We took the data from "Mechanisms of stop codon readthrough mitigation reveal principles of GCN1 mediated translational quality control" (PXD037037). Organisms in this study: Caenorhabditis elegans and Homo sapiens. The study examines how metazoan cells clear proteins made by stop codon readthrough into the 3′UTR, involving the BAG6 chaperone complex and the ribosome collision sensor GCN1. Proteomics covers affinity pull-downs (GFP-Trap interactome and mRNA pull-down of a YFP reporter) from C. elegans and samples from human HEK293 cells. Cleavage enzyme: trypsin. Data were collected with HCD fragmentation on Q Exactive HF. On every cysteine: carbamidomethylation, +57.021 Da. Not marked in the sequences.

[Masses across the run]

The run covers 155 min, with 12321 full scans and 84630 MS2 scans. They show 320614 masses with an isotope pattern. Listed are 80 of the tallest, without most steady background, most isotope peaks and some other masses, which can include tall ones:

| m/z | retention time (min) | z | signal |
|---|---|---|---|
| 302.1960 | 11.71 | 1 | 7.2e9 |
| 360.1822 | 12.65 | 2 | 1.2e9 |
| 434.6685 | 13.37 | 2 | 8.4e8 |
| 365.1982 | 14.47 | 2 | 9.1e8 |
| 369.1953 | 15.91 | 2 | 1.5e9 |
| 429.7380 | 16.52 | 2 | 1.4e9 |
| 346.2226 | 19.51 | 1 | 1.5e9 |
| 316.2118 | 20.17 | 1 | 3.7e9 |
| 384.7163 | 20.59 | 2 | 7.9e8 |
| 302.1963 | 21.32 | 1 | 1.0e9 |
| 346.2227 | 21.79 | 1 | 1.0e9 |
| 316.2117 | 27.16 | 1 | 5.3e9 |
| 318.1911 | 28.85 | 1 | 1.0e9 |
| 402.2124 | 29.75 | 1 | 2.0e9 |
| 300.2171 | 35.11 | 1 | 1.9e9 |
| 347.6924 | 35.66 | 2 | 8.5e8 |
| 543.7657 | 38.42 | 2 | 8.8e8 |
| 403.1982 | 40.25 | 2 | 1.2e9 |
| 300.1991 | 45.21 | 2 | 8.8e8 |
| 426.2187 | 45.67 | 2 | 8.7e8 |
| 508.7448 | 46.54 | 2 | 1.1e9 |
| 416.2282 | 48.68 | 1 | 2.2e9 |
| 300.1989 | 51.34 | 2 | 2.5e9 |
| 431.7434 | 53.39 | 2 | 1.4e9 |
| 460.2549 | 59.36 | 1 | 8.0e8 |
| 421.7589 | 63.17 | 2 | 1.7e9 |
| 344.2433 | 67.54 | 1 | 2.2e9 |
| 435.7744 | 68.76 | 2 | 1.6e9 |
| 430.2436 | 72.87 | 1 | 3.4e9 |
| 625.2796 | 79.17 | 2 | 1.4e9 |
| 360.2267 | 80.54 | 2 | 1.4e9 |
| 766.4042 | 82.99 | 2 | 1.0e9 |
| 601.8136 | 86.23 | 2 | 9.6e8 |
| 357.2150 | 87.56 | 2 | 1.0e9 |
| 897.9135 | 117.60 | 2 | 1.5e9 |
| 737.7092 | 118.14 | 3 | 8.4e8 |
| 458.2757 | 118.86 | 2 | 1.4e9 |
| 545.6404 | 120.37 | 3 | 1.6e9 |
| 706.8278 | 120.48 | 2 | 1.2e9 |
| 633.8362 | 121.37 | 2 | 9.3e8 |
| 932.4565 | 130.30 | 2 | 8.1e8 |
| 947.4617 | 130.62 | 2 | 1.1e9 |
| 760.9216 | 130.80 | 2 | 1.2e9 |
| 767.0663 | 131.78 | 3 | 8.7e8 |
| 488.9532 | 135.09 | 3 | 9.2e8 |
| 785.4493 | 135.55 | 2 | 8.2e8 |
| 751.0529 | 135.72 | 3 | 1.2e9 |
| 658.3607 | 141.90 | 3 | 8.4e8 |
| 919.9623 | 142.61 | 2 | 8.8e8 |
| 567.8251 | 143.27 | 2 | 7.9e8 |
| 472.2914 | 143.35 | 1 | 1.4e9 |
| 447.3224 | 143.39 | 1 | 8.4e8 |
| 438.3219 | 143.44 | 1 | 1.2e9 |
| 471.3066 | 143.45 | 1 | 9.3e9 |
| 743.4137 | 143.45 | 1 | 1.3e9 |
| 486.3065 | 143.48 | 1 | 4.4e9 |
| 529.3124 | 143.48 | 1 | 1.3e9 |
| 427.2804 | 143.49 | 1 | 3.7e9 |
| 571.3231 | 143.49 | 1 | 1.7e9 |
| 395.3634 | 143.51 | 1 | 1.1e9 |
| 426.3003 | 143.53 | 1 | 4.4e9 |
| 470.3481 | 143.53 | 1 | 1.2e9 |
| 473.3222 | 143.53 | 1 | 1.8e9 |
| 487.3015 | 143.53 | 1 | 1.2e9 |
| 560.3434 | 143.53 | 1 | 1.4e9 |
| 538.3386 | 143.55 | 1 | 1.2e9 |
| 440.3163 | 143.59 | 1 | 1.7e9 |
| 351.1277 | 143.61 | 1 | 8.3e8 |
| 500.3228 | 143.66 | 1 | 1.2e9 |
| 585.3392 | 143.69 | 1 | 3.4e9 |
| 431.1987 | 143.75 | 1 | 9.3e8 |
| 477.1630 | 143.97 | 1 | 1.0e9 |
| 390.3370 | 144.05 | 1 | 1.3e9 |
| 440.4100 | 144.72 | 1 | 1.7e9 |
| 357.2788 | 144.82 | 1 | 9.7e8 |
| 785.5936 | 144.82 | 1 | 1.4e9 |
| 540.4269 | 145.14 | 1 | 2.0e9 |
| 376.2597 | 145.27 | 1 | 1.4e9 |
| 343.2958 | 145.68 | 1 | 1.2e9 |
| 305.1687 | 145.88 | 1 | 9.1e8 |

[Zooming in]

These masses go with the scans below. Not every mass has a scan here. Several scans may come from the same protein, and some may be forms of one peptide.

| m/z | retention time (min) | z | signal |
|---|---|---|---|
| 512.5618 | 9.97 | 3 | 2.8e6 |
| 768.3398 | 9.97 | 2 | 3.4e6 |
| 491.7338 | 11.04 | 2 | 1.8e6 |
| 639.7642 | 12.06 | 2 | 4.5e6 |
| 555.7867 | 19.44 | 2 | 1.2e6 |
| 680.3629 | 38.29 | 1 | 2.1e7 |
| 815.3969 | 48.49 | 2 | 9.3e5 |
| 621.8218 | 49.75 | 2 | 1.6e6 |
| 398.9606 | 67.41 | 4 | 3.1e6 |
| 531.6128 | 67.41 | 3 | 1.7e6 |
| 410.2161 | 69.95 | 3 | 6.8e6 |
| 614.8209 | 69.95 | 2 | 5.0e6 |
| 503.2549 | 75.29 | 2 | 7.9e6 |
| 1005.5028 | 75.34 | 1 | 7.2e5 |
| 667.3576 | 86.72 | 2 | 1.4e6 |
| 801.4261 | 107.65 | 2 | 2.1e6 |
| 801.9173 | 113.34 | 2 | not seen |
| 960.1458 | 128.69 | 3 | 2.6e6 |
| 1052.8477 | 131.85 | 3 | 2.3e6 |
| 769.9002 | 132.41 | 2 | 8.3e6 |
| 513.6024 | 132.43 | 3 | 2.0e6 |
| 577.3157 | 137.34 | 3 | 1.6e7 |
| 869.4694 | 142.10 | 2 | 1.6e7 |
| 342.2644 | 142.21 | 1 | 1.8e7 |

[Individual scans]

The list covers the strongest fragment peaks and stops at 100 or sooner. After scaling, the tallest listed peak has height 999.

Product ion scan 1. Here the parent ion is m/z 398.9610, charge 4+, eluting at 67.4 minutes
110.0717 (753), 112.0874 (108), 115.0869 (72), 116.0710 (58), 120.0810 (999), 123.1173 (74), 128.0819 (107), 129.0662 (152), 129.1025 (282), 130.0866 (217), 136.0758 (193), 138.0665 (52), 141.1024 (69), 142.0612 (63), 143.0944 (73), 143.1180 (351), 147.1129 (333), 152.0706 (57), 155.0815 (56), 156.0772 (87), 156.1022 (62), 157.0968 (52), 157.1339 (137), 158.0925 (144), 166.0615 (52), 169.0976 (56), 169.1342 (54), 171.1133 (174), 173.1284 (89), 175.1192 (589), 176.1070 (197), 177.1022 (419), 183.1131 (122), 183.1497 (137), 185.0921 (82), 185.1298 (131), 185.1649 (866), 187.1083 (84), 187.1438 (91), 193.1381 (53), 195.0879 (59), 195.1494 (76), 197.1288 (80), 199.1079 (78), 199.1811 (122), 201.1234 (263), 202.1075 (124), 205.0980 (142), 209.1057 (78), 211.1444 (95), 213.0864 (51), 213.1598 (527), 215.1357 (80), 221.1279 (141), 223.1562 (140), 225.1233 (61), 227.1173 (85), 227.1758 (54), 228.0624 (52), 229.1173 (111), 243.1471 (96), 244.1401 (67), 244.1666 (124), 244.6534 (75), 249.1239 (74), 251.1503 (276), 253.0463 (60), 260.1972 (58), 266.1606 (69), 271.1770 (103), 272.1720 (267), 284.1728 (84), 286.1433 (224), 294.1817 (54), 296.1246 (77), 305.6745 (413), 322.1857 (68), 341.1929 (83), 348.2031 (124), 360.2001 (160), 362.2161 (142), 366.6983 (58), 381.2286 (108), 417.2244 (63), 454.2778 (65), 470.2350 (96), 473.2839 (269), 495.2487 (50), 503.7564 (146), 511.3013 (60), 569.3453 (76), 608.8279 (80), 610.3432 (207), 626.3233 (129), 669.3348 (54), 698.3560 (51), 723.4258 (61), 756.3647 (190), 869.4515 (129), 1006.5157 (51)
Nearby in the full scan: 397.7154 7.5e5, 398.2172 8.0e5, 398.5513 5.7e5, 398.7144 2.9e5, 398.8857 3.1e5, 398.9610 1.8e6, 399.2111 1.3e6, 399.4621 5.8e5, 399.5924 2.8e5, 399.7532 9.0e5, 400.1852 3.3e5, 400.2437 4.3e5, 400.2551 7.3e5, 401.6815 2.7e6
Plausible peptides:
1. AGFTPLHLSAQEGHK, 99%
Source protein: AO13 ankyrin (unc-44, Q17343)
Fragment assignments: 147.1129: y1, 284.1728: y2, 341.1929: y3, 470.2350: y4, 669.3348: y6, 756.3647: y7, 869.4515: y8, 1006.5157: y9, 503.7564: y9^2, 608.8279: y11^2, 129.0662: b2, 129.1025: y1-18, 130.0866: y1-17, 266.1606: y2-18, 495.2487: y9-17^2, 348.2031: internal-PLH, 110.0717: imm. H, 120.0810: imm. F

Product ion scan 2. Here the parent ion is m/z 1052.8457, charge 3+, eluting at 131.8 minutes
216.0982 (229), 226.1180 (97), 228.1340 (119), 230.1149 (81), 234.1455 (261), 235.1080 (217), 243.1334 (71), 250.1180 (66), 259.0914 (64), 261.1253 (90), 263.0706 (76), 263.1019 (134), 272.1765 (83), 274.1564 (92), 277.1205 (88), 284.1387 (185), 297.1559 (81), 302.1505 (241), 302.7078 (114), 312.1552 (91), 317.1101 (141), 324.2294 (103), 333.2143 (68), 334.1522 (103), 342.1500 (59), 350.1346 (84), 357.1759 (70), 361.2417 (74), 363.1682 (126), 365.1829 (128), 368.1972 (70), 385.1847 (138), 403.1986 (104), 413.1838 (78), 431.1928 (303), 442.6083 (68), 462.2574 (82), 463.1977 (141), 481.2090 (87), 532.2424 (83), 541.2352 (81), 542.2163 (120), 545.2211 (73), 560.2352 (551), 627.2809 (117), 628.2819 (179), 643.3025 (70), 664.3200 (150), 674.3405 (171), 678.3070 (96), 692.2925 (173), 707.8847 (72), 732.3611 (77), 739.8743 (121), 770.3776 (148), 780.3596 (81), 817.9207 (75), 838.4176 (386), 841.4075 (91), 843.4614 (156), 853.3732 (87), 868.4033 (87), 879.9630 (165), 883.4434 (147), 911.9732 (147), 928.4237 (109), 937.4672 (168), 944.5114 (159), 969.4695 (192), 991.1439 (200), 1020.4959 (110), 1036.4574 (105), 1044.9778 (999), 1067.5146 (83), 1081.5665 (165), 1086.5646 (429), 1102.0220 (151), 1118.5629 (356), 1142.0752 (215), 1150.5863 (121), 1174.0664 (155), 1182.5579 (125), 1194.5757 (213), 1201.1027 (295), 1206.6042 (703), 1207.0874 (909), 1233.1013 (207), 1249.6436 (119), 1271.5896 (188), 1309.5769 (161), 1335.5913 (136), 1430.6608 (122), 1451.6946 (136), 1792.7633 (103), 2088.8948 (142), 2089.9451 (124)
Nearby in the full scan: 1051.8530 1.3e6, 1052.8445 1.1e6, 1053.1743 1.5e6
Plausible peptides:
1. DFSDNLTQGLQDSTGVHM[Oxidation]IHTGEQLLQR, 90%
Source protein: AO13 ankyrin (unc-44, Q17343)
Fragment assignments: 843.4614: y7, 944.5114: y8, 1081.5665: y9, 739.8743: y12^2, 817.9207: y14^2, 911.9732: y16^2, 969.4695: y17^2, 1118.5629: y20^2, 1233.1013: y22^2, 263.1019: b2, 350.1346: b3, 692.2925: b6, 879.9630: y16-64^2, 1174.0664: y21-17^2, 1201.1027: y22-64^2, 235.1080: a2

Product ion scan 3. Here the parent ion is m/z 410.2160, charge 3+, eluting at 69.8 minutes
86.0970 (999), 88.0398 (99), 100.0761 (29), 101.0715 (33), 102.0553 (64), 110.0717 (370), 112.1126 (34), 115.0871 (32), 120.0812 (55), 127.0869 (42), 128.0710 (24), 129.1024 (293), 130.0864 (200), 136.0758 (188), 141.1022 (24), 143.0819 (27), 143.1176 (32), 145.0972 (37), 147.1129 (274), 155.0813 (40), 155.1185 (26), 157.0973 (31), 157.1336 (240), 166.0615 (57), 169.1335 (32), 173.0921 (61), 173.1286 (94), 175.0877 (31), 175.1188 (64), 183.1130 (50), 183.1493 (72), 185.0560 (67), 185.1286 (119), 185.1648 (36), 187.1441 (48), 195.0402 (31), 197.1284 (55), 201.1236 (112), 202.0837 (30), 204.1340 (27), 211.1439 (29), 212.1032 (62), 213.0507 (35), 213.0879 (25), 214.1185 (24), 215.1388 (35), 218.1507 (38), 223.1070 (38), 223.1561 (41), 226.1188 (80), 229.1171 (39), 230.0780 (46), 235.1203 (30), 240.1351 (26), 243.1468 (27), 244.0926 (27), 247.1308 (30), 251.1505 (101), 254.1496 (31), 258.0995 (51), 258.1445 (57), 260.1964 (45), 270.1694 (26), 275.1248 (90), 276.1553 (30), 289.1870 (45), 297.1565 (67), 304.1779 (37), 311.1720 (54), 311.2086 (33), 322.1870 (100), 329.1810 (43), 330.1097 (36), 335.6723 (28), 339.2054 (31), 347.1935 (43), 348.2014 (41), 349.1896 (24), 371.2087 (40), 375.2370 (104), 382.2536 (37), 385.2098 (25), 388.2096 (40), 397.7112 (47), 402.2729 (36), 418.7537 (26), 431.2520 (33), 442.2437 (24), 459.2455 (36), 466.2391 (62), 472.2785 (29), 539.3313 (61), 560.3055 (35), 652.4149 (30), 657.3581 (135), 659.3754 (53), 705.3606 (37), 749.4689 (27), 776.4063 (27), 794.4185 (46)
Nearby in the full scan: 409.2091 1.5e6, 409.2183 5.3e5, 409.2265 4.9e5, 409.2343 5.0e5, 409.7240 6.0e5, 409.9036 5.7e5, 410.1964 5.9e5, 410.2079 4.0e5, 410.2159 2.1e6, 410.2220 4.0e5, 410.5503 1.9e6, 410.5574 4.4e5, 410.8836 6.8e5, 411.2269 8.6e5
Plausible peptides:
1. DNYSPLHIAAK, 99%
Source protein: AO13 ankyrin (unc-44, Q17343)
Fragment assignments: 147.1129: y1, 218.1507: y2, 289.1870: y3, 145.0972: y3^2, 402.2729: y4, 539.3313: y5, 270.1694: y5^2, 652.4149: y6, 749.4689: y7, 375.2370: y7^2, 418.7537: y8^2, 230.0780: b2, 129.1024: y1-18, 130.0864: y1-17, 201.1236: y2-17, 213.0507: b2-17, 88.0398: a1, 202.0837: a2, 115.0871: internal-AA-28, 143.0819: internal-AA, 157.1336: internal-IA-28, 183.1493: internal-PL-28, 185.1286: internal-IA, 211.1439: internal-PL, 223.1561: internal-LH-28, 251.1505: internal-LH, 322.1870: internal-HIA, 348.2014: internal-PLH, 86.0970: imm. L/I, 110.0717: imm. H, 136.0758: imm. Y

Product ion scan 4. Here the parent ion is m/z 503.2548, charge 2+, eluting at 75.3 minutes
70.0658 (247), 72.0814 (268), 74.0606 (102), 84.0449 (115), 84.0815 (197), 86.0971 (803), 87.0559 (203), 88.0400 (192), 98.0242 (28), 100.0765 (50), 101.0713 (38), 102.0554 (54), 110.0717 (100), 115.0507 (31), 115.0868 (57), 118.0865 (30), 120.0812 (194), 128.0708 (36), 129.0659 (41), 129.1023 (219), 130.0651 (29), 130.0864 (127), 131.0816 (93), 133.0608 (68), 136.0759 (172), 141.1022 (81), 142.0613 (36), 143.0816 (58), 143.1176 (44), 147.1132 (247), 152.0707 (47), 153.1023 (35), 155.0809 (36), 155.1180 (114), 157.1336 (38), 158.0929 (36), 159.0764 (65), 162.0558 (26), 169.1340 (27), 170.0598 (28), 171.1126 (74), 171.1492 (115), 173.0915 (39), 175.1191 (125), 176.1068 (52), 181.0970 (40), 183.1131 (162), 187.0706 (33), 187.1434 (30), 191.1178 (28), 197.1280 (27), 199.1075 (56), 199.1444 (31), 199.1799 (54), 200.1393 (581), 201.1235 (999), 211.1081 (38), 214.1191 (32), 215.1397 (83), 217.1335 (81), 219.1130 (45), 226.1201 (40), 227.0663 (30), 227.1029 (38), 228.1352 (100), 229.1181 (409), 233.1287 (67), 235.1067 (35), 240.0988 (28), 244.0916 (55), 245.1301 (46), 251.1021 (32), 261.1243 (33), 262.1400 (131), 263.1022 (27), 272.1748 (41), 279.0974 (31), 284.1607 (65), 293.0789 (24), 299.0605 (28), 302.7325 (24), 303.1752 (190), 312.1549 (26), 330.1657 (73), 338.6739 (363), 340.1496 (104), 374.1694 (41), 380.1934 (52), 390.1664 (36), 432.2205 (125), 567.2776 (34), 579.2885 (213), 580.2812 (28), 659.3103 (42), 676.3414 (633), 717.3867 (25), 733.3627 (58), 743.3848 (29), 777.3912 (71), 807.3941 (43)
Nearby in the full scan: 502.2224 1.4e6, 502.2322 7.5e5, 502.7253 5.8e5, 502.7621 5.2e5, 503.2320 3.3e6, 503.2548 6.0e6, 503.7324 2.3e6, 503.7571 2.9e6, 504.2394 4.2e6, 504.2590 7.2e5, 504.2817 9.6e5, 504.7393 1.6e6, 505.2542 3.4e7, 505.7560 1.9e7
Plausible peptides:
1. DLTPFEQR, 99%
Source protein: AO13 ankyrin (unc-44, Q17343)
Fragment assignments: 175.1191: y1, 303.1752: y2, 432.2205: y3, 579.2885: y4, 676.3414: y5, 338.6739: y5^2, 777.3912: y6, 229.1181: b2, 330.1657: b3, 158.0929: y1-17, 659.3103: y5-17, 380.1934: y6-18^2, 211.1081: b2-18, 312.1549: b3-18, 88.0400: a1, 201.1235: a2, 171.1126: internal-TP-28, 181.0970: internal-TP-18, 187.1434: internal-LT-28, 197.1280: internal-LT-18, 199.1075: internal-TP, 215.1397: internal-LT, 217.1335: internal-PF-28, 245.1301: internal-PF, 374.1694: internal-PFE, 70.0658: imm. P, 74.0606: imm. T, 84.0449: imm. E-18, 86.0971: imm. L/I, 101.0713: imm. Q, 102.0554: imm. E, 120.0812: imm. F

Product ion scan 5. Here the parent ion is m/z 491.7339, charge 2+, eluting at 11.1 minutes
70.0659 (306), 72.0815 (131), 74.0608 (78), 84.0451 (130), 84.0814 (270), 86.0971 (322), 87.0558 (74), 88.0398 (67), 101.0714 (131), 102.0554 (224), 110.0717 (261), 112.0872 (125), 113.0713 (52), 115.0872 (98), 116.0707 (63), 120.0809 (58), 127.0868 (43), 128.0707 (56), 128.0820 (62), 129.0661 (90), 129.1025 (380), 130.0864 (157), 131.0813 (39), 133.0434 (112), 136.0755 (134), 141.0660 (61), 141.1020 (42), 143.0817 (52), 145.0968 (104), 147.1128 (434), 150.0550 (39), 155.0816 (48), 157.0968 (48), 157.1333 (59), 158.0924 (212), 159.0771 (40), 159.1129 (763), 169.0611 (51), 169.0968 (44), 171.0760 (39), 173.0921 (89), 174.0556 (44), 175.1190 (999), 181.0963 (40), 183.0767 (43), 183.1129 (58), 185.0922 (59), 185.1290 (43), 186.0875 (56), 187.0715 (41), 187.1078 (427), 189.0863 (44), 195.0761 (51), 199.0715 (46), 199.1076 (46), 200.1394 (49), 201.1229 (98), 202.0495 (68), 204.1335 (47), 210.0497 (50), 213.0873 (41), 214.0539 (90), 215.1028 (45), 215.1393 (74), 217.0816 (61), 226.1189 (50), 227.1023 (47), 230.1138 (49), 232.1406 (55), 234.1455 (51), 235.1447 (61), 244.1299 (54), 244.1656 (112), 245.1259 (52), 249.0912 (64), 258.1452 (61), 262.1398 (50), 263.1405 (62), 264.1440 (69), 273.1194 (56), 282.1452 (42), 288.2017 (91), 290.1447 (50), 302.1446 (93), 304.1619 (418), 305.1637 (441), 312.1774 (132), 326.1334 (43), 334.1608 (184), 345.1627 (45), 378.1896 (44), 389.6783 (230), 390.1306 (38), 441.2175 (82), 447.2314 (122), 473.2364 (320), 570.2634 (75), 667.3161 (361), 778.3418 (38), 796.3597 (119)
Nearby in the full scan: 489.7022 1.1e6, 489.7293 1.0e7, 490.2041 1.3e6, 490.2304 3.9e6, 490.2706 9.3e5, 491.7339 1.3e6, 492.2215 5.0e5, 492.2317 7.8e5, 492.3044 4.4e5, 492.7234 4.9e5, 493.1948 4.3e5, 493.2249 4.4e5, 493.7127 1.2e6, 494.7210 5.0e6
Plausible peptides:
1. SVEPEEHR, 99%
Source protein: AO13 ankyrin (unc-44, Q17343)
Fragment assignments: 175.1190: y1, 312.1774: y2, 441.2175: y3, 570.2634: y4, 667.3161: y5, 334.1608: y5^2, 796.3597: y6, 187.1078: b2, 158.0924: y1-17, 778.3418: y6-18, 389.6783: y6-18^2, 169.0968: b2-18, 159.1129: a2, 70.0659: imm. P, 72.0815: imm. V, 84.0451: imm. E-18, 102.0554: imm. E, 110.0717: imm. H, 112.0872: imm. R-17

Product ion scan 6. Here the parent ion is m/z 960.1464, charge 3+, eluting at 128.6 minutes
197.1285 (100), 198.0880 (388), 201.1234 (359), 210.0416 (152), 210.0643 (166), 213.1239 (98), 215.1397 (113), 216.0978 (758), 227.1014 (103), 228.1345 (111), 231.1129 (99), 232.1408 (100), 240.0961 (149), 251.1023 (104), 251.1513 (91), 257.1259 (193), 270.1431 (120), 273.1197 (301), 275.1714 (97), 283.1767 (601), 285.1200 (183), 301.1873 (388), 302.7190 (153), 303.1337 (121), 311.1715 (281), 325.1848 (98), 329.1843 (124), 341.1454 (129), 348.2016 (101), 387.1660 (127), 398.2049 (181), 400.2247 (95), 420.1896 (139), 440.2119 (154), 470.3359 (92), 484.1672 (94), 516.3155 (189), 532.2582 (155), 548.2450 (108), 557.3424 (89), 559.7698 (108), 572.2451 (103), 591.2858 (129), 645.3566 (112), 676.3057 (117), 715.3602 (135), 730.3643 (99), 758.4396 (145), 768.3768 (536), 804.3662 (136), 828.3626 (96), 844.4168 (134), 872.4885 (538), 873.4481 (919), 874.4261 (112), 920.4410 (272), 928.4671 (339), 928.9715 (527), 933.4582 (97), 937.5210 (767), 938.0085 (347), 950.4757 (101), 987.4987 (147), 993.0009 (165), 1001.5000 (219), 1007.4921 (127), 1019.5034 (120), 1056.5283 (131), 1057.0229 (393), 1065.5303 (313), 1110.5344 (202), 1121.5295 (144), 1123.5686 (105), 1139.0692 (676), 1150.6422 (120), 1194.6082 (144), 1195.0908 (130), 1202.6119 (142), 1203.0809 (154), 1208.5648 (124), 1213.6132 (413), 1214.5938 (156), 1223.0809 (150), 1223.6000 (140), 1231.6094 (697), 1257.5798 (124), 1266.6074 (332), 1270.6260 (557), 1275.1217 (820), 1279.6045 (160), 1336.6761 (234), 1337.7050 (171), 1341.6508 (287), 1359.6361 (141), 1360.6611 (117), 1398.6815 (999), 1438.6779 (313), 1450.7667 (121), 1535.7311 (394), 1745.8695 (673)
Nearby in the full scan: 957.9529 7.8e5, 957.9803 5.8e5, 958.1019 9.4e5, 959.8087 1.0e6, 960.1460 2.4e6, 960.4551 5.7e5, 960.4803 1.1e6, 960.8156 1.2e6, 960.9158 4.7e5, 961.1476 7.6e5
Plausible peptides:
1. AGSISGQFQQQPLHGAGPEDNLEELVR picked at isotope +1, 99%
Source protein: AO13 ankyrin (unc-44, Q17343)
Fragment assignments: 516.3155: y4, 645.3566: y5, 758.4396: y6, 872.4885: y7, 987.4987: y8, 1213.6132: y10, 1270.6260: y11, 1341.6508: y12, 1398.6815: y13, 1535.7311: y14, 768.3768: y14^2, 1745.8695: y16, 873.4481: y16^2, 1001.5000: y18^2, 1065.5303: y19^2, 1139.0692: y20^2, 1203.0809: y21^2, 1231.6094: y22^2, 1275.1217: y23^2, 216.0978: b3, 329.1843: b4, 928.4671: y17-18^2, 928.9715: y17-17^2, 993.0009: y18-17^2, 1056.5283: y19-18^2, 1057.0229: y19-17^2, 1223.0809: y22-17^2, 1266.6074: y23-17^2, 198.0880: b3-18, 311.1715: b4-18, 398.2049: b5-18, 730.3643: b8-18, 301.1873: a4, 201.1234: internal-SI, 227.1014: internal-PE, 228.1345: internal-NL, 251.1513: internal-LH, 257.1259: internal-QQ, 273.1197: internal-SGQ, 348.2016: internal-PLH, 420.1896: internal-SGQF

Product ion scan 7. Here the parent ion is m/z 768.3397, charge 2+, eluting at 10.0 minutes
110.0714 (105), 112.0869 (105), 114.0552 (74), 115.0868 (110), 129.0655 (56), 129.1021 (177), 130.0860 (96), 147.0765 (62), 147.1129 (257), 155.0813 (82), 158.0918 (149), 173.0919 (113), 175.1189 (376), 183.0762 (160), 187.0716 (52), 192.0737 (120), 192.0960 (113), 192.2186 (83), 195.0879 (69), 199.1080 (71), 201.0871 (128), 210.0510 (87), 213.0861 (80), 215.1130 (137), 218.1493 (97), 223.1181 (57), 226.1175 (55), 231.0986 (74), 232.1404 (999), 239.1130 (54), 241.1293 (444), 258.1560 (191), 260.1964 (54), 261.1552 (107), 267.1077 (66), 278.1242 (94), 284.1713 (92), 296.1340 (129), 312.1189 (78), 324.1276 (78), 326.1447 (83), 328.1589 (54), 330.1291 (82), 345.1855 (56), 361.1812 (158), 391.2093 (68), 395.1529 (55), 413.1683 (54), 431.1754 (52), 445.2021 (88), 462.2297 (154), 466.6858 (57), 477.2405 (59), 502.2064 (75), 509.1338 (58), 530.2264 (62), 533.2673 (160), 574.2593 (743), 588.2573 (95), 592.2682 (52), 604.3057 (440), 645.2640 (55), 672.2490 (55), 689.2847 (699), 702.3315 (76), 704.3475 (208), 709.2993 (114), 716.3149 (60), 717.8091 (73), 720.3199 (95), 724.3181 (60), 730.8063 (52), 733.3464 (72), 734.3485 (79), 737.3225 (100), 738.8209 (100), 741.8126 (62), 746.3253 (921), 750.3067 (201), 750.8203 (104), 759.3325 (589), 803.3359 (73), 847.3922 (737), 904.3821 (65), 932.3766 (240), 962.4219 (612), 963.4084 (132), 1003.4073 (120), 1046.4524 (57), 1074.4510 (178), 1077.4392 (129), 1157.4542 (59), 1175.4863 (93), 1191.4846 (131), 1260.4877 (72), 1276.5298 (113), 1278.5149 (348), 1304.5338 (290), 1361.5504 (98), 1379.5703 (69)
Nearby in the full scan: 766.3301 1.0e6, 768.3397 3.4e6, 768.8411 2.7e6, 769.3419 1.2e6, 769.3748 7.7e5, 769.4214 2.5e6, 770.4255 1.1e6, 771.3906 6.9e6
Plausible peptides:
1. TRSNDDNEAATEGR, 99%
Source protein: AO13 ankyrin (unc-44, Q17343)
Fragment assignments: 175.1189: y1, 232.1404: y2, 361.1812: y3, 462.2297: y4, 533.2673: y5, 604.3057: y6, 733.3464: y7, 847.3922: y8, 962.4219: y9, 1077.4392: y10, 1191.4846: y11, 1278.5149: y12, 717.8091: y13^2, 258.1560: b2, 345.1855: b3, 574.2593: b5, 689.2847: b6, 803.3359: b7, 932.3766: b8, 466.6858: b8^2, 1003.4073: b9, 502.2064: b9^2, 1074.4510: b10, 1175.4863: b11, 588.2573: b11^2, 1304.5338: b12, 1361.5504: b13, 158.0918: y1-17, 215.1130: y2-17, 445.2021: y4-17, 716.3149: y7-17, 530.2264: y10-18^2, 1260.4877: y12-18, 709.2993: y13-17^2, 241.1293: b2-17, 328.1589: b3-17, 672.2490: b6-17, 1046.4524: a10, 759.3325: parent-18^2, 155.0813: internal-AT-18, 173.0919: internal-AT, 183.0762: internal-EA-18, 187.0716: internal-EG, 201.0871: internal-EA, 213.0861: internal-TE-18, 231.0986: internal-TE, 112.0869: imm. R-17

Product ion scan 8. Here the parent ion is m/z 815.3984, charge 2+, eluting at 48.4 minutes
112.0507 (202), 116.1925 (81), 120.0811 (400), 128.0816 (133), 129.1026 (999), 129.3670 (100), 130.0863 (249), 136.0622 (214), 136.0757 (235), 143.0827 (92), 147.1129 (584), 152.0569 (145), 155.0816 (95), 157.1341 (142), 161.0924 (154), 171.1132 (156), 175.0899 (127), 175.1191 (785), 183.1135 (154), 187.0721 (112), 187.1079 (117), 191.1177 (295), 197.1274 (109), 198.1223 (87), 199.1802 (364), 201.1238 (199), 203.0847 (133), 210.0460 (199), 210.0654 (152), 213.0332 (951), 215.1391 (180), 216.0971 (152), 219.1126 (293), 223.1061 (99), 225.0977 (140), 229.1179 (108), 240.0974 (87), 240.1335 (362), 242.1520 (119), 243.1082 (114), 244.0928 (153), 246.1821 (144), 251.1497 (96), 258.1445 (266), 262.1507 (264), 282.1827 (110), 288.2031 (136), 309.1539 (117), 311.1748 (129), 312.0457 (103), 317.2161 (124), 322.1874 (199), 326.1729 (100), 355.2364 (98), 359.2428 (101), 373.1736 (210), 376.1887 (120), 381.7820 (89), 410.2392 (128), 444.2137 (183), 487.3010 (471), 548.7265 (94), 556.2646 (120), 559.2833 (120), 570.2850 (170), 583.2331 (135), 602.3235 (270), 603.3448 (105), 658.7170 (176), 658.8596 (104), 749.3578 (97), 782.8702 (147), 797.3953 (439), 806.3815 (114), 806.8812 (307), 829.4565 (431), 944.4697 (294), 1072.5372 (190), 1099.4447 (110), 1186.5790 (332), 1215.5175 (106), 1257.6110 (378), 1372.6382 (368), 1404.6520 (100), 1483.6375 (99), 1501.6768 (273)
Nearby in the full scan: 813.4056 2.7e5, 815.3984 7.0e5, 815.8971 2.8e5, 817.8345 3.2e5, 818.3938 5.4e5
Plausible peptides:
1. KEDANQDNLDQALR, 99%
Source protein: AO13 ankyrin (unc-44, Q17343)
Fragment assignments: 175.1191: y1, 288.2031: y2, 359.2428: y3, 487.3010: y4, 602.3235: y5, 829.4565: y7, 944.4697: y8, 1072.5372: y9, 1186.5790: y10, 1257.6110: y11, 1372.6382: y12, 1501.6768: y13, 258.1445: b2, 373.1736: b3, 444.2137: b4, 240.1335: b2-18, 806.3815: parent-18^2, 806.8812: parent-17^2

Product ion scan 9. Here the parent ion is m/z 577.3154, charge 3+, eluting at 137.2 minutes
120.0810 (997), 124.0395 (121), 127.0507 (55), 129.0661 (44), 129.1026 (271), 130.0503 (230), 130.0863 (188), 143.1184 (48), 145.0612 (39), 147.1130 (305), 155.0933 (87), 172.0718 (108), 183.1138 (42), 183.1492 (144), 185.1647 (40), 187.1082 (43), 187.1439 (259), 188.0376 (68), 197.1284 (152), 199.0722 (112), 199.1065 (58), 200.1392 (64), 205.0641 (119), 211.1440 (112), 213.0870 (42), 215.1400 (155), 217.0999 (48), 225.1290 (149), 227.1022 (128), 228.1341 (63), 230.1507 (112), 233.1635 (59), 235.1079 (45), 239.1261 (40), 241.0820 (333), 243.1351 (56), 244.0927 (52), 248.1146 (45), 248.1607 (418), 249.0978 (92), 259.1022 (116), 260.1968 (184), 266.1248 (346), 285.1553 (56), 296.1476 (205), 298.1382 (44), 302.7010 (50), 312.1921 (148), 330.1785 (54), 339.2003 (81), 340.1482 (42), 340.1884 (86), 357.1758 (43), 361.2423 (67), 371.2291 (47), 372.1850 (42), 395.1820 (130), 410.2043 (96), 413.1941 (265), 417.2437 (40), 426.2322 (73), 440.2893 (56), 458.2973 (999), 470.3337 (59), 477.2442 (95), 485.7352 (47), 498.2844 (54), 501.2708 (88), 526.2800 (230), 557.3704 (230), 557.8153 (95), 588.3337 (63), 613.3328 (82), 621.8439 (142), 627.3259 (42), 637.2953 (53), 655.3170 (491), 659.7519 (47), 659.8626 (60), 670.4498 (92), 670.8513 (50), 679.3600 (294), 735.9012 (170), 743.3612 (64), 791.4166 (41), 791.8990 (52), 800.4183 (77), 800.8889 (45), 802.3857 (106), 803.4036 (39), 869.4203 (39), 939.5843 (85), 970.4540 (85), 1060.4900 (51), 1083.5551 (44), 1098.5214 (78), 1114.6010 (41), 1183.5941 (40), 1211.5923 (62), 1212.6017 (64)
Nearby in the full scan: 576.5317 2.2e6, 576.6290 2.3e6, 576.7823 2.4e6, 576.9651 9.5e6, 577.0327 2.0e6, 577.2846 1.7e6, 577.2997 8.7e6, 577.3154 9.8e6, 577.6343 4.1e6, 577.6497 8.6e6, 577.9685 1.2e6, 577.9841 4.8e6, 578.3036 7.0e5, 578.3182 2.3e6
Plausible peptides:
1. HQFLEFSGNLVPITK, 99%
Source protein: AO13 ankyrin (unc-44, Q17343)
Fragment assignments: 147.1130: y1, 248.1607: y2, 361.2423: y3, 458.2973: y4, 557.3704: y5, 670.4498: y6, 266.1248: b2, 413.1941: b3, 526.2800: b4, 655.3170: b5, 802.3857: b6, 1060.4900: b9, 129.1026: y1-18, 130.0863: y1-17, 230.1507: y2-18, 440.2893: y4-18, 248.1146: b2-18, 249.0978: b2-17, 395.1820: b3-18, 498.2844: a4, 627.3259: a5, 127.0507: internal-SG-18, 145.0612: internal-SG, 172.0718: internal-GN, 183.1492: internal-PI-28, 187.1439: internal-IT-28, 197.1284: internal-VP, 200.1392: internal-NL-28, 211.1440: internal-PI, 215.1400: internal-IT, 228.1341: internal-NL, 235.1079: internal-FS, 243.1351: internal-LE, 259.1022: internal-SGN, 285.1553: internal-GNL, 312.1921: internal-PIT, 372.1850: internal-SGNL, 120.0810: imm. F

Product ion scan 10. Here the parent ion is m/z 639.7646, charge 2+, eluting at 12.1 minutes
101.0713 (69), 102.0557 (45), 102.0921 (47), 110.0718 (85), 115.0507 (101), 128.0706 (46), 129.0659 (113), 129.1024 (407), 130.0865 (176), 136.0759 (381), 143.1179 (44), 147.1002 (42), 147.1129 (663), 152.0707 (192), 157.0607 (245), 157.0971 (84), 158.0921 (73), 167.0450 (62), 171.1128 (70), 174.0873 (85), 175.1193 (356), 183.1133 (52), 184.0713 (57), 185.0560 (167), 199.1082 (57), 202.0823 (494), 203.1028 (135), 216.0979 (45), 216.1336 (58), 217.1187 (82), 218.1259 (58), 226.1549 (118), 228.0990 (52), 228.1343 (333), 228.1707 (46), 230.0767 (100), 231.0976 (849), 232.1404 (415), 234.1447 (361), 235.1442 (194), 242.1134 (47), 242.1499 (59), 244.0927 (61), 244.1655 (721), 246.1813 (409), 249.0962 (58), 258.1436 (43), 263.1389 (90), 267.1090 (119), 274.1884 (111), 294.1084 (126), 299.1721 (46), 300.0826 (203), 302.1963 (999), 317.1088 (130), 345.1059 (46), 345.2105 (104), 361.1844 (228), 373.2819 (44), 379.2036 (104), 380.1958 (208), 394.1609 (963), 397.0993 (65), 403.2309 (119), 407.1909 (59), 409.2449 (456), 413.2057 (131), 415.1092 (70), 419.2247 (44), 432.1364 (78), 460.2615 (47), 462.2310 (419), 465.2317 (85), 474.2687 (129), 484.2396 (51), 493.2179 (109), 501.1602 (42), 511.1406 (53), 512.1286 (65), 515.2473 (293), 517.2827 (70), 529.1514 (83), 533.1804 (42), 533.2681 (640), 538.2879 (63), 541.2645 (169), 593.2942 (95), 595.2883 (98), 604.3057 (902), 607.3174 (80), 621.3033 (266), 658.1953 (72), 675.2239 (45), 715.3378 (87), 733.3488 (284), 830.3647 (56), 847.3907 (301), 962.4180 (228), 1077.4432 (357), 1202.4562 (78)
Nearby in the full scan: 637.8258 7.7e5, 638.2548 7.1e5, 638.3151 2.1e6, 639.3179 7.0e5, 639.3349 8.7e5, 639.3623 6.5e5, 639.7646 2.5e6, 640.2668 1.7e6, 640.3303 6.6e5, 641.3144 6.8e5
Relative to scan 7, the neutral mass is about 257.15 Da lighter. Shared peaks include that scan's y3, y4, y5, y6, y7, y8, y9 and y10. Shifted by that mass: scan 7's b5 to 317.1088 (b3 here), b6 to 432.1364 (b4 here), b8 to 675.2239 (b6 here).
Plausible peptides:
1. SNDDNEAATEGR, 99%
Source protein: AO13 ankyrin (unc-44, Q17343)
Fragment assignments: 175.1193: y1, 232.1404: y2, 361.1844: y3, 462.2310: y4, 533.2681: y5, 604.3057: y6, 733.3488: y7, 847.3907: y8, 962.4180: y9, 1077.4432: y10, 202.0823: b2, 317.1088: b3, 432.1364: b4, 675.2239: b6, 158.0921: y1-17, 715.3378: y7-18, 830.3647: y8-17, 184.0713: b2-18, 185.0560: b2-17, 300.0826: b3-17, 415.1092: b4-17, 529.1514: b5-17, 658.1953: b6-17, 174.0873: a2, 345.1059: internal-NDD, 102.0557: imm. E

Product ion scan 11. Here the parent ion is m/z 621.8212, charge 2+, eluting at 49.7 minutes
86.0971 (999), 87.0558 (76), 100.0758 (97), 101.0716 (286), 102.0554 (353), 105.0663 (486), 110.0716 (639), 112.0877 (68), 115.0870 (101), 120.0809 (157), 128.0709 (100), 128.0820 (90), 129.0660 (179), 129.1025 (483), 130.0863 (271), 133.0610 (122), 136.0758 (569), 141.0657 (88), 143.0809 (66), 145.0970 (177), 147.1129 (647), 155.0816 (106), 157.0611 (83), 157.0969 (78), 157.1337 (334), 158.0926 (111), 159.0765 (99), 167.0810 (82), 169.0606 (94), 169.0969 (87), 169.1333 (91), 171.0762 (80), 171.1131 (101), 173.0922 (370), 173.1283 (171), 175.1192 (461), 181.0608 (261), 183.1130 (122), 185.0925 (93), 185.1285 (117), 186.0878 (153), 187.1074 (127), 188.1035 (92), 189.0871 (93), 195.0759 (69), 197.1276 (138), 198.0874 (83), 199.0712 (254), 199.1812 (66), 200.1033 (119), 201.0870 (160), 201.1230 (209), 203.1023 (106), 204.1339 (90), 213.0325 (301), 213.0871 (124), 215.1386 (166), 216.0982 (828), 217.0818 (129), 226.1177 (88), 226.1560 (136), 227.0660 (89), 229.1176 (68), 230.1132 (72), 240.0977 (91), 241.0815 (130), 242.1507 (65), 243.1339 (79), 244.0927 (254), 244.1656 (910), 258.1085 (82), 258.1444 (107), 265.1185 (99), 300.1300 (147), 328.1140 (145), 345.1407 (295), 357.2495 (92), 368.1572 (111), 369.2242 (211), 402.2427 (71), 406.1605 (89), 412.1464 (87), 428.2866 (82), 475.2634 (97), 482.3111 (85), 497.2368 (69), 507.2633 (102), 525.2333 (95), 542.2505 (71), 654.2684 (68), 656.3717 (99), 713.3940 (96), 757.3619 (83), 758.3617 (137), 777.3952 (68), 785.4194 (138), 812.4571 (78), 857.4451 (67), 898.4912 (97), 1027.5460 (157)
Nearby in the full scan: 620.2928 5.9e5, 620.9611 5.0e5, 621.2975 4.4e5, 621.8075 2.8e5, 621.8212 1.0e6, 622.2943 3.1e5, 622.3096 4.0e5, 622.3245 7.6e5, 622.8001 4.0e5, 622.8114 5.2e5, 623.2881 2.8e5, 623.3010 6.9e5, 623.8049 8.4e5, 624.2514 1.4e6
Plausible peptides:
1. SQELENGGAIPK, 99%
Source protein: AO13 ankyrin (unc-44, Q17343)
Fragment assignments: 147.1129: y1, 244.1656: y2, 357.2495: y3, 428.2866: y4, 656.3717: y7, 785.4194: y8, 898.4912: y9, 1027.5460: y10, 216.0982: b2, 345.1407: b3, 129.1025: y1-18, 130.0863: y1-17, 226.1560: y2-18, 198.0874: b2-18, 199.0712: b2-17, 328.1140: b3-17, 188.1035: a2, 186.0878: internal-GGA, 242.1507: internal-GAI, 300.1300: internal-NGGA, 86.0971: imm. L/I, 87.0558: imm. N, 101.0716: imm. Q, 102.0554: imm. E

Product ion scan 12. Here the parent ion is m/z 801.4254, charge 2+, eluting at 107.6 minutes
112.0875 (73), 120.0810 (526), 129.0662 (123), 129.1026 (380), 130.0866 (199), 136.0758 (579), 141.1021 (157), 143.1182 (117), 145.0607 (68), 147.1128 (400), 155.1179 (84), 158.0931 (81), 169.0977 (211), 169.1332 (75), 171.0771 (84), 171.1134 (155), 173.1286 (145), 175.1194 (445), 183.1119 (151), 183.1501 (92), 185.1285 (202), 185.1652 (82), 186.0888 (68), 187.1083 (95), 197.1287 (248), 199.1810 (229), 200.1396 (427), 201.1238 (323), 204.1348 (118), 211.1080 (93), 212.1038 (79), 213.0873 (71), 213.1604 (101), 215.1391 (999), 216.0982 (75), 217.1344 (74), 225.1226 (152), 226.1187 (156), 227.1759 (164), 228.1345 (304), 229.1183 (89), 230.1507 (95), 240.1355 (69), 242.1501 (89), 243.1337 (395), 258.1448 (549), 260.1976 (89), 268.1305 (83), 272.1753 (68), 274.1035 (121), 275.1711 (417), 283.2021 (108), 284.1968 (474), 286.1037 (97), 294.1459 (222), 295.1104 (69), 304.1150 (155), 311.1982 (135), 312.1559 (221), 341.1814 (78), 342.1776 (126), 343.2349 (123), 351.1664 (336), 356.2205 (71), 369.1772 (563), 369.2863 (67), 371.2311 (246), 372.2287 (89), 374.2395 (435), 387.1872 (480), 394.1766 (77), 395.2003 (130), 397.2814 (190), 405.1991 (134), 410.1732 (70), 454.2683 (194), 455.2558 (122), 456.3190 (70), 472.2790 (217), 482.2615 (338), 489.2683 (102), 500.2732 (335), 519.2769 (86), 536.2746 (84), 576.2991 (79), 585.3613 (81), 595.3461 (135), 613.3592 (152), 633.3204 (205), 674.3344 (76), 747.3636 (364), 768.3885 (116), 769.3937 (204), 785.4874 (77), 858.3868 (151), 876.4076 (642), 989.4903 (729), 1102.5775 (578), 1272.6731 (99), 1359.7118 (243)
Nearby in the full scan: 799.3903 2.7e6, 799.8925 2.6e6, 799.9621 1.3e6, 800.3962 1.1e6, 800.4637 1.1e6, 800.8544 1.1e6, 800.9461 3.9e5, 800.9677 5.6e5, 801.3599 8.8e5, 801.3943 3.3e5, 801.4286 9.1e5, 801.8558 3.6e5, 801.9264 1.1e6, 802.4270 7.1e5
Plausible peptides:
1. EISGLLIENGSDVGAK, 99%
Source protein: AO13 ankyrin (unc-44, Q17343)
Fragment assignments: 147.1128: y1, 275.1711: y3, 374.2395: y4, 489.2683: y5, 576.2991: y6, 633.3204: y7, 747.3636: y8, 876.4076: y9, 989.4903: y10, 1102.5775: y11, 1272.6731: y13, 1359.7118: y14, 243.1337: b2, 387.1872: b4, 500.2732: b5, 613.3592: b6, 129.1026: y1-18, 130.0866: y1-17, 200.1396: y2-18, 201.1238: y2-17, 258.1448: y3-17, 225.1226: b2-18, 312.1559: b3-18, 369.1772: b4-18, 482.2615: b5-18, 595.3461: b6-18, 215.1391: a2, 472.2790: a5, 585.3613: a6, 129.0662: internal-GA, 143.1182: internal-GL-28, 145.0607: internal-SG, 171.1134: internal-GL, 199.1810: internal-LL-28, 227.1759: internal-LL, 228.1345: internal-VGA, 284.1968: internal-GLL, 356.2205: internal-LIE, 371.2311: internal-ISGL, 397.2814: internal-GLLI

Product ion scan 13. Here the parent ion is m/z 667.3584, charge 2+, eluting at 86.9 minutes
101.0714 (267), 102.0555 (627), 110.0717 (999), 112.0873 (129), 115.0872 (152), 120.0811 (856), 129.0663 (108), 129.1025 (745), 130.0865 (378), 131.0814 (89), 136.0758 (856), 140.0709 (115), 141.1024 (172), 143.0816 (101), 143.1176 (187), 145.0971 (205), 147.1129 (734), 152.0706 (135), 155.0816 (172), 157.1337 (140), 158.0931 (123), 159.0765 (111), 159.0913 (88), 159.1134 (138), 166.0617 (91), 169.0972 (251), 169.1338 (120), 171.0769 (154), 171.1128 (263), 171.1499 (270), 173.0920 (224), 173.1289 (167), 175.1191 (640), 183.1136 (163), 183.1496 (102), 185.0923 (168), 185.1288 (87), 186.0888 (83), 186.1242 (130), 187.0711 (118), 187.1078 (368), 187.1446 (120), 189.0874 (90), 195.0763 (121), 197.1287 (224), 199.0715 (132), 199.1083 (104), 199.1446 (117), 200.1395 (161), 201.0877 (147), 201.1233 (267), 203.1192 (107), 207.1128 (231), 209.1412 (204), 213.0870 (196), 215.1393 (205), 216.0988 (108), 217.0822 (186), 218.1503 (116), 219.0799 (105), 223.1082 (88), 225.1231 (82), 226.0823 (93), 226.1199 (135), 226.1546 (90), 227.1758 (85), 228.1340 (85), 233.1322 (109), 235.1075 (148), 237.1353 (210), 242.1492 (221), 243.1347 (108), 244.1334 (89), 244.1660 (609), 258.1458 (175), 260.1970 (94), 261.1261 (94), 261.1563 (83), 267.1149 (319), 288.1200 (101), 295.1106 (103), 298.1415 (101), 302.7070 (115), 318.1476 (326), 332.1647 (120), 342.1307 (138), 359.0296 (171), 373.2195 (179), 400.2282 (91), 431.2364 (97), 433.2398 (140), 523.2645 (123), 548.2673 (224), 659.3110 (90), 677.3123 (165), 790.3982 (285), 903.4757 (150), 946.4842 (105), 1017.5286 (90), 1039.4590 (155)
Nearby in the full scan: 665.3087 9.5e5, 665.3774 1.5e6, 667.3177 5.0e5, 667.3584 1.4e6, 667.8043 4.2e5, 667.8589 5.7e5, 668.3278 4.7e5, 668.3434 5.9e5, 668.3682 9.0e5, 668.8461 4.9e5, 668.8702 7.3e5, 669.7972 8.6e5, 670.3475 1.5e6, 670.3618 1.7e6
Plausible peptides:
1. VAM[Oxidation]LLLEN[Deamidated]GASAK, 99%
Source protein: AO13 ankyrin (unc-44, Q17343)
Fragment assignments: 147.1129: y1, 218.1503: y2, 433.2398: y5, 548.2673: y6, 677.3123: y7, 790.3982: y8, 903.4757: y9, 171.1128: b2, 318.1476: b3, 431.2364: b4, 129.1025: y1-18, 130.0865: y1-17, 200.1395: y2-18, 201.1233: y2-17, 143.1176: a2, 102.0555: imm. E

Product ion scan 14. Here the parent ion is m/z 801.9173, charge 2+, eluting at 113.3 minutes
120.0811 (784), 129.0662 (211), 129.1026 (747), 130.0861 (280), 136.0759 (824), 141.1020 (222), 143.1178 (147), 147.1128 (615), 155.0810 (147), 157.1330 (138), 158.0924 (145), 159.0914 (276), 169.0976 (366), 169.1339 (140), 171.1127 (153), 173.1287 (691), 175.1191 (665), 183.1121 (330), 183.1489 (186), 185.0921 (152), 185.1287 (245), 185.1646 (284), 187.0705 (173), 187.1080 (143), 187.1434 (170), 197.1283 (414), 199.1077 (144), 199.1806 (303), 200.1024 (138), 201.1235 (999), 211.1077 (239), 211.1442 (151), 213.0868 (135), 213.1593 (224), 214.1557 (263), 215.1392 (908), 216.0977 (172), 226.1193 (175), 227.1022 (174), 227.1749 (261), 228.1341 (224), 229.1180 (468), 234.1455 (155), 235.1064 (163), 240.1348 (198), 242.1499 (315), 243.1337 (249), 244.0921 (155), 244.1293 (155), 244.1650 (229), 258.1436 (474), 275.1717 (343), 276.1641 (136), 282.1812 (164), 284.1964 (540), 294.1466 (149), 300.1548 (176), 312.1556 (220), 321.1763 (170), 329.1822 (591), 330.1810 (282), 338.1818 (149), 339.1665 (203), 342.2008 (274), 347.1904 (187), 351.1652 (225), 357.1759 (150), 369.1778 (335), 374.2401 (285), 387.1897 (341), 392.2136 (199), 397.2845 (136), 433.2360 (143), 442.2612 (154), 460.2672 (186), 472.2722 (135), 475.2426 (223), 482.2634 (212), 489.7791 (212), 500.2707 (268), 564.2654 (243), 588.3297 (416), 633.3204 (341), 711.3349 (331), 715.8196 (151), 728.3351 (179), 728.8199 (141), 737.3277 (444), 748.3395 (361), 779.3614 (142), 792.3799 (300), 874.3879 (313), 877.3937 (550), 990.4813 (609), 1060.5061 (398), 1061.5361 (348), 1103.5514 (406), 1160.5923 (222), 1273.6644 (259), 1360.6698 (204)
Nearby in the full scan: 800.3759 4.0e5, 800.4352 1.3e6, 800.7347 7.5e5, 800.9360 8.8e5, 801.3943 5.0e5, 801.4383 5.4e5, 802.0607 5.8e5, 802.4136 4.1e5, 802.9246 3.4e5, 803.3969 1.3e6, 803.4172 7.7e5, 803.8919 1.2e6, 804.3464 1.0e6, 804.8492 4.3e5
Relative to scan 12, the neutral mass is about 0.98 Da heavier. Shared peaks include scan 12's b2, b4, b5, y1, y3, y4 and y7. Moved by the same mass: scan 12's y8 to 748.3395, y9 to 877.3937, y10 to 990.4813, y11 to 1103.5514, y13 to 1273.6644.
Plausible peptides:
1. EISGLLIEN[Deamidated]GSDVGAK, 99%
Source protein: AO13 ankyrin (unc-44, Q17343)
Fragment assignments: 147.1128: y1, 275.1717: y3, 374.2401: y4, 633.3204: y7, 748.3395: y8, 877.3937: y9, 990.4813: y10, 1103.5514: y11, 1273.6644: y13, 243.1337: b2, 387.1897: b4, 500.2707: b5, 129.1026: y1-18, 130.0861: y1-17, 201.1235: y2-17, 258.1436: y3-17, 312.1556: b3-18, 369.1778: b4-18, 482.2634: b5-18, 215.1392: a2, 228.1341: internal-VGA, 284.1964: internal-GLL

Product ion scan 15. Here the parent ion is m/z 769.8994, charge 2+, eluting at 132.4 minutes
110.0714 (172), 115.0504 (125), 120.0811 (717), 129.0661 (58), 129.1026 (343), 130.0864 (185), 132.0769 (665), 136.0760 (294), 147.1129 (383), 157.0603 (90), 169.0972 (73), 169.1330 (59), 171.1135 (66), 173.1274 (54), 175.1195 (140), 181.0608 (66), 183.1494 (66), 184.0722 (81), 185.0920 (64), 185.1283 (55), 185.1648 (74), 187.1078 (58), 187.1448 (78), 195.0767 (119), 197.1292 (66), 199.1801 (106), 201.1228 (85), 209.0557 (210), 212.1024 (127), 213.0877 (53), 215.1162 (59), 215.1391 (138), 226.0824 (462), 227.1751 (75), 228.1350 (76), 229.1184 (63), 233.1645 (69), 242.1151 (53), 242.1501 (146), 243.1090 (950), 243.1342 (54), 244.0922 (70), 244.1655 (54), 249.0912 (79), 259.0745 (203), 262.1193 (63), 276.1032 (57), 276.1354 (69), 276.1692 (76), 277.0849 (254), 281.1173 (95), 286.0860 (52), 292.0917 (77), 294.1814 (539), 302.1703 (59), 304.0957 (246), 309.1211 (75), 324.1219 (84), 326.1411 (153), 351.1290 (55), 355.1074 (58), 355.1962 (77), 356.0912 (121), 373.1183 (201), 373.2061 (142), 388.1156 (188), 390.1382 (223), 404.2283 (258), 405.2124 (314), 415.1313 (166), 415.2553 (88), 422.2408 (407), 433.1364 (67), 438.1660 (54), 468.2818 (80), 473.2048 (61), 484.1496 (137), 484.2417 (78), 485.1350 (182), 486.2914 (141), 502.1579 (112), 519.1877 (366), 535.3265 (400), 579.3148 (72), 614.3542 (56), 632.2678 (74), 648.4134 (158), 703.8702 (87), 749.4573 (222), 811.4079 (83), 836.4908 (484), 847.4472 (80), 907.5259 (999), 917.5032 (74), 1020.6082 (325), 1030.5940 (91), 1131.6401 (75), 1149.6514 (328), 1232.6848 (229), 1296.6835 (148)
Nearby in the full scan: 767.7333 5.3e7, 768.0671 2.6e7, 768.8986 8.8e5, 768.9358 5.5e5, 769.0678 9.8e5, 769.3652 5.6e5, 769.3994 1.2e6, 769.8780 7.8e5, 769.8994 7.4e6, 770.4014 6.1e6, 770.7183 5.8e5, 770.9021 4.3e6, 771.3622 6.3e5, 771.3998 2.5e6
Plausible peptides:
1. NQM[Oxidation]EIASTLLQFK, 99%
Source protein: AO13 ankyrin (unc-44, Q17343)
Fragment assignments: 147.1129: y1, 294.1814: y2, 422.2408: y3, 535.3265: y4, 648.4134: y5, 749.4573: y6, 836.4908: y7, 907.5259: y8, 1020.6082: y9, 1149.6514: y10, 1296.6835: y11, 243.1090: b2, 519.1877: b4, 632.2678: b5, 129.1026: y1-18, 130.0864: y1-17, 276.1692: y2-18, 404.2283: y3-18, 405.2124: y3-17, 1131.6401: y10-18, 1232.6848: y11-64, 703.8702: y12-18^2, 226.0824: b2-17, 373.1183: b3-17, 502.1579: b4-17, 215.1162: a2, 185.1283: internal-IA, 187.1448: internal-TL-28, 197.1292: internal-TL-18, 199.1801: internal-LL-28, 215.1391: internal-TL, 227.1751: internal-LL, 242.1501: internal-LQ, 243.1342: internal-EI, 249.0912: internal-M[Oxidation]E-28, 259.0745: internal-M[Oxidation]E-18, 276.1032: internal-QM[Oxidation], 276.1354: internal-QF, 277.0849: internal-M[Oxidation]E, 302.1703: internal-STL, 373.2061: internal-IAST, 415.2553: internal-STLL, 120.0811: imm. F

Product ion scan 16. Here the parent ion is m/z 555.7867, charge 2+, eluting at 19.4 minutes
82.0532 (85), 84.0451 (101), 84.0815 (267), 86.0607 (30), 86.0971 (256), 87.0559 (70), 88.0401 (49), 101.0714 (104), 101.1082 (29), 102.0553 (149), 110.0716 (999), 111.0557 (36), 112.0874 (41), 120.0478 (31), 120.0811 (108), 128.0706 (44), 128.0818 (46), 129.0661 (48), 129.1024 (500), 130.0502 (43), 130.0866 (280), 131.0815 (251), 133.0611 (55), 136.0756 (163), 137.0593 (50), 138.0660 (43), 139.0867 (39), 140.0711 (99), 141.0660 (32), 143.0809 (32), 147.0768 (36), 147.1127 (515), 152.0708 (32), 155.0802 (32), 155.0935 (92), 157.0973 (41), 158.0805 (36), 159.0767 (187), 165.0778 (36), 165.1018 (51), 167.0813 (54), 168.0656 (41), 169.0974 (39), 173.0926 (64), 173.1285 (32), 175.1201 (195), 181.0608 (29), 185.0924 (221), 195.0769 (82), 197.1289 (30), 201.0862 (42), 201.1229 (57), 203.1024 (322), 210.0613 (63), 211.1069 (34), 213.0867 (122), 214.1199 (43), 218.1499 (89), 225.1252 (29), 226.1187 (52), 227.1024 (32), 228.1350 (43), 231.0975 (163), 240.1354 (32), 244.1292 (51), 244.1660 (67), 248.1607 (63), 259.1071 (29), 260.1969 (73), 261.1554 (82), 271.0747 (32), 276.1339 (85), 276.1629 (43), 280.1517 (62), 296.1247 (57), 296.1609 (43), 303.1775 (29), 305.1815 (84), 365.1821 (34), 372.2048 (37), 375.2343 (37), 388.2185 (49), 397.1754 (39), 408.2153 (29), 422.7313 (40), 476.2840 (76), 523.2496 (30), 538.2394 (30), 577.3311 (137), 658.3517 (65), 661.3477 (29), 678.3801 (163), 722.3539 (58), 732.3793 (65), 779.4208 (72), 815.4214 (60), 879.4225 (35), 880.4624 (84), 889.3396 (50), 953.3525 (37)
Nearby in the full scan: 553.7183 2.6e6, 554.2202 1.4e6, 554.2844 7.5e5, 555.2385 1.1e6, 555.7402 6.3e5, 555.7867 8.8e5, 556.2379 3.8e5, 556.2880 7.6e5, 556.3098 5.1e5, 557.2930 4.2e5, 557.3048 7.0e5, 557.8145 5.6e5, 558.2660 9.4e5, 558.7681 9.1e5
Plausible peptides:
1. ETTTTTTVTR, 99%
Source protein: AO13 ankyrin (unc-44, Q17343)
Fragment assignments: 175.1201: y1, 276.1629: y2, 375.2343: y3, 476.2840: y4, 577.3311: y5, 678.3801: y6, 779.4208: y7, 880.4624: y8, 231.0975: b2, 661.3477: y6-17, 213.0867: b2-18, 102.0553: a1, 203.1024: a2, 84.0451: imm. E-18, 112.0874: imm. R-17

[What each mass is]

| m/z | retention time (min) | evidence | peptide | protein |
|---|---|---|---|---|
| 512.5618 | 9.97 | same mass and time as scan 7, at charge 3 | TRSNDDNEAATEGR | unc-44 |
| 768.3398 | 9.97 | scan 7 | TRSNDDNEAATEGR | unc-44 |
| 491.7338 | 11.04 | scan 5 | SVEPEEHR | unc-44 |
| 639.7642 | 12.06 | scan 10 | SNDDNEAATEGR | unc-44 |
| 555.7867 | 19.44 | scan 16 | ETTTTTTVTR | unc-44 |
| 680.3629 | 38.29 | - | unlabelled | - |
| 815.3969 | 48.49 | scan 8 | KEDANQDNLDQALR | unc-44 |
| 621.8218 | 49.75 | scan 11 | SQELENGGAIPK | unc-44 |
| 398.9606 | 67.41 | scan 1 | AGFTPLHLSAQEGHK | unc-44 |
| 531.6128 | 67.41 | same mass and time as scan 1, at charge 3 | AGFTPLHLSAQEGHK | unc-44 |
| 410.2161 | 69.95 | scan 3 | DNYSPLHIAAK | unc-44 |
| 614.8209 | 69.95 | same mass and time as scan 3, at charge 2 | DNYSPLHIAAK | unc-44 |
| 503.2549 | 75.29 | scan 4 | DLTPFEQR | unc-44 |
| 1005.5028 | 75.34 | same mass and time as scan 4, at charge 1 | DLTPFEQR | unc-44 |
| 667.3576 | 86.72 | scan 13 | VAM[Oxidation]LLLEN[Deamidated]GASAK | unc-44 |
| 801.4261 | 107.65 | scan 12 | EISGLLIENGSDVGAK | unc-44 |
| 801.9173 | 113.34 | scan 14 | EISGLLIEN[Deamidated]GSDVGAK | unc-44 |
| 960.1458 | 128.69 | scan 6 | AGSISGQFQQQPLHGAGPEDNLEELVR picked at isotope +1 | unc-44 |
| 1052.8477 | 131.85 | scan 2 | DFSDNLTQGLQDSTGVHM[Oxidation]IHTGEQLLQR | unc-44 |
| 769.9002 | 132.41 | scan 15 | NQM[Oxidation]EIASTLLQFK | unc-44 |
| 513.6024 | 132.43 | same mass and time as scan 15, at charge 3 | NQM[Oxidation]EIASTLLQFK | unc-44 |
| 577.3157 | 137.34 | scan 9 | HQFLEFSGNLVPITK | unc-44 |
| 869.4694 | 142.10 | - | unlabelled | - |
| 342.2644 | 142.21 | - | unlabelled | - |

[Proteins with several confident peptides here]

- Scans 1, 2, 3, 4, 5, 6, 7, 8, 9, 10, 11, 12, 13, 14, 15 and 16: 15 peptides of AO13 ankyrin (unc-44, Q17343). These scans cover residues 523-533, 605-617, 634-646, 655-685, 860-899, 937-963, 1393-1407, 1430-1443, 1486-1493, 1556-1569, 1797-1804 and 2569-2578 of its 6994 residues.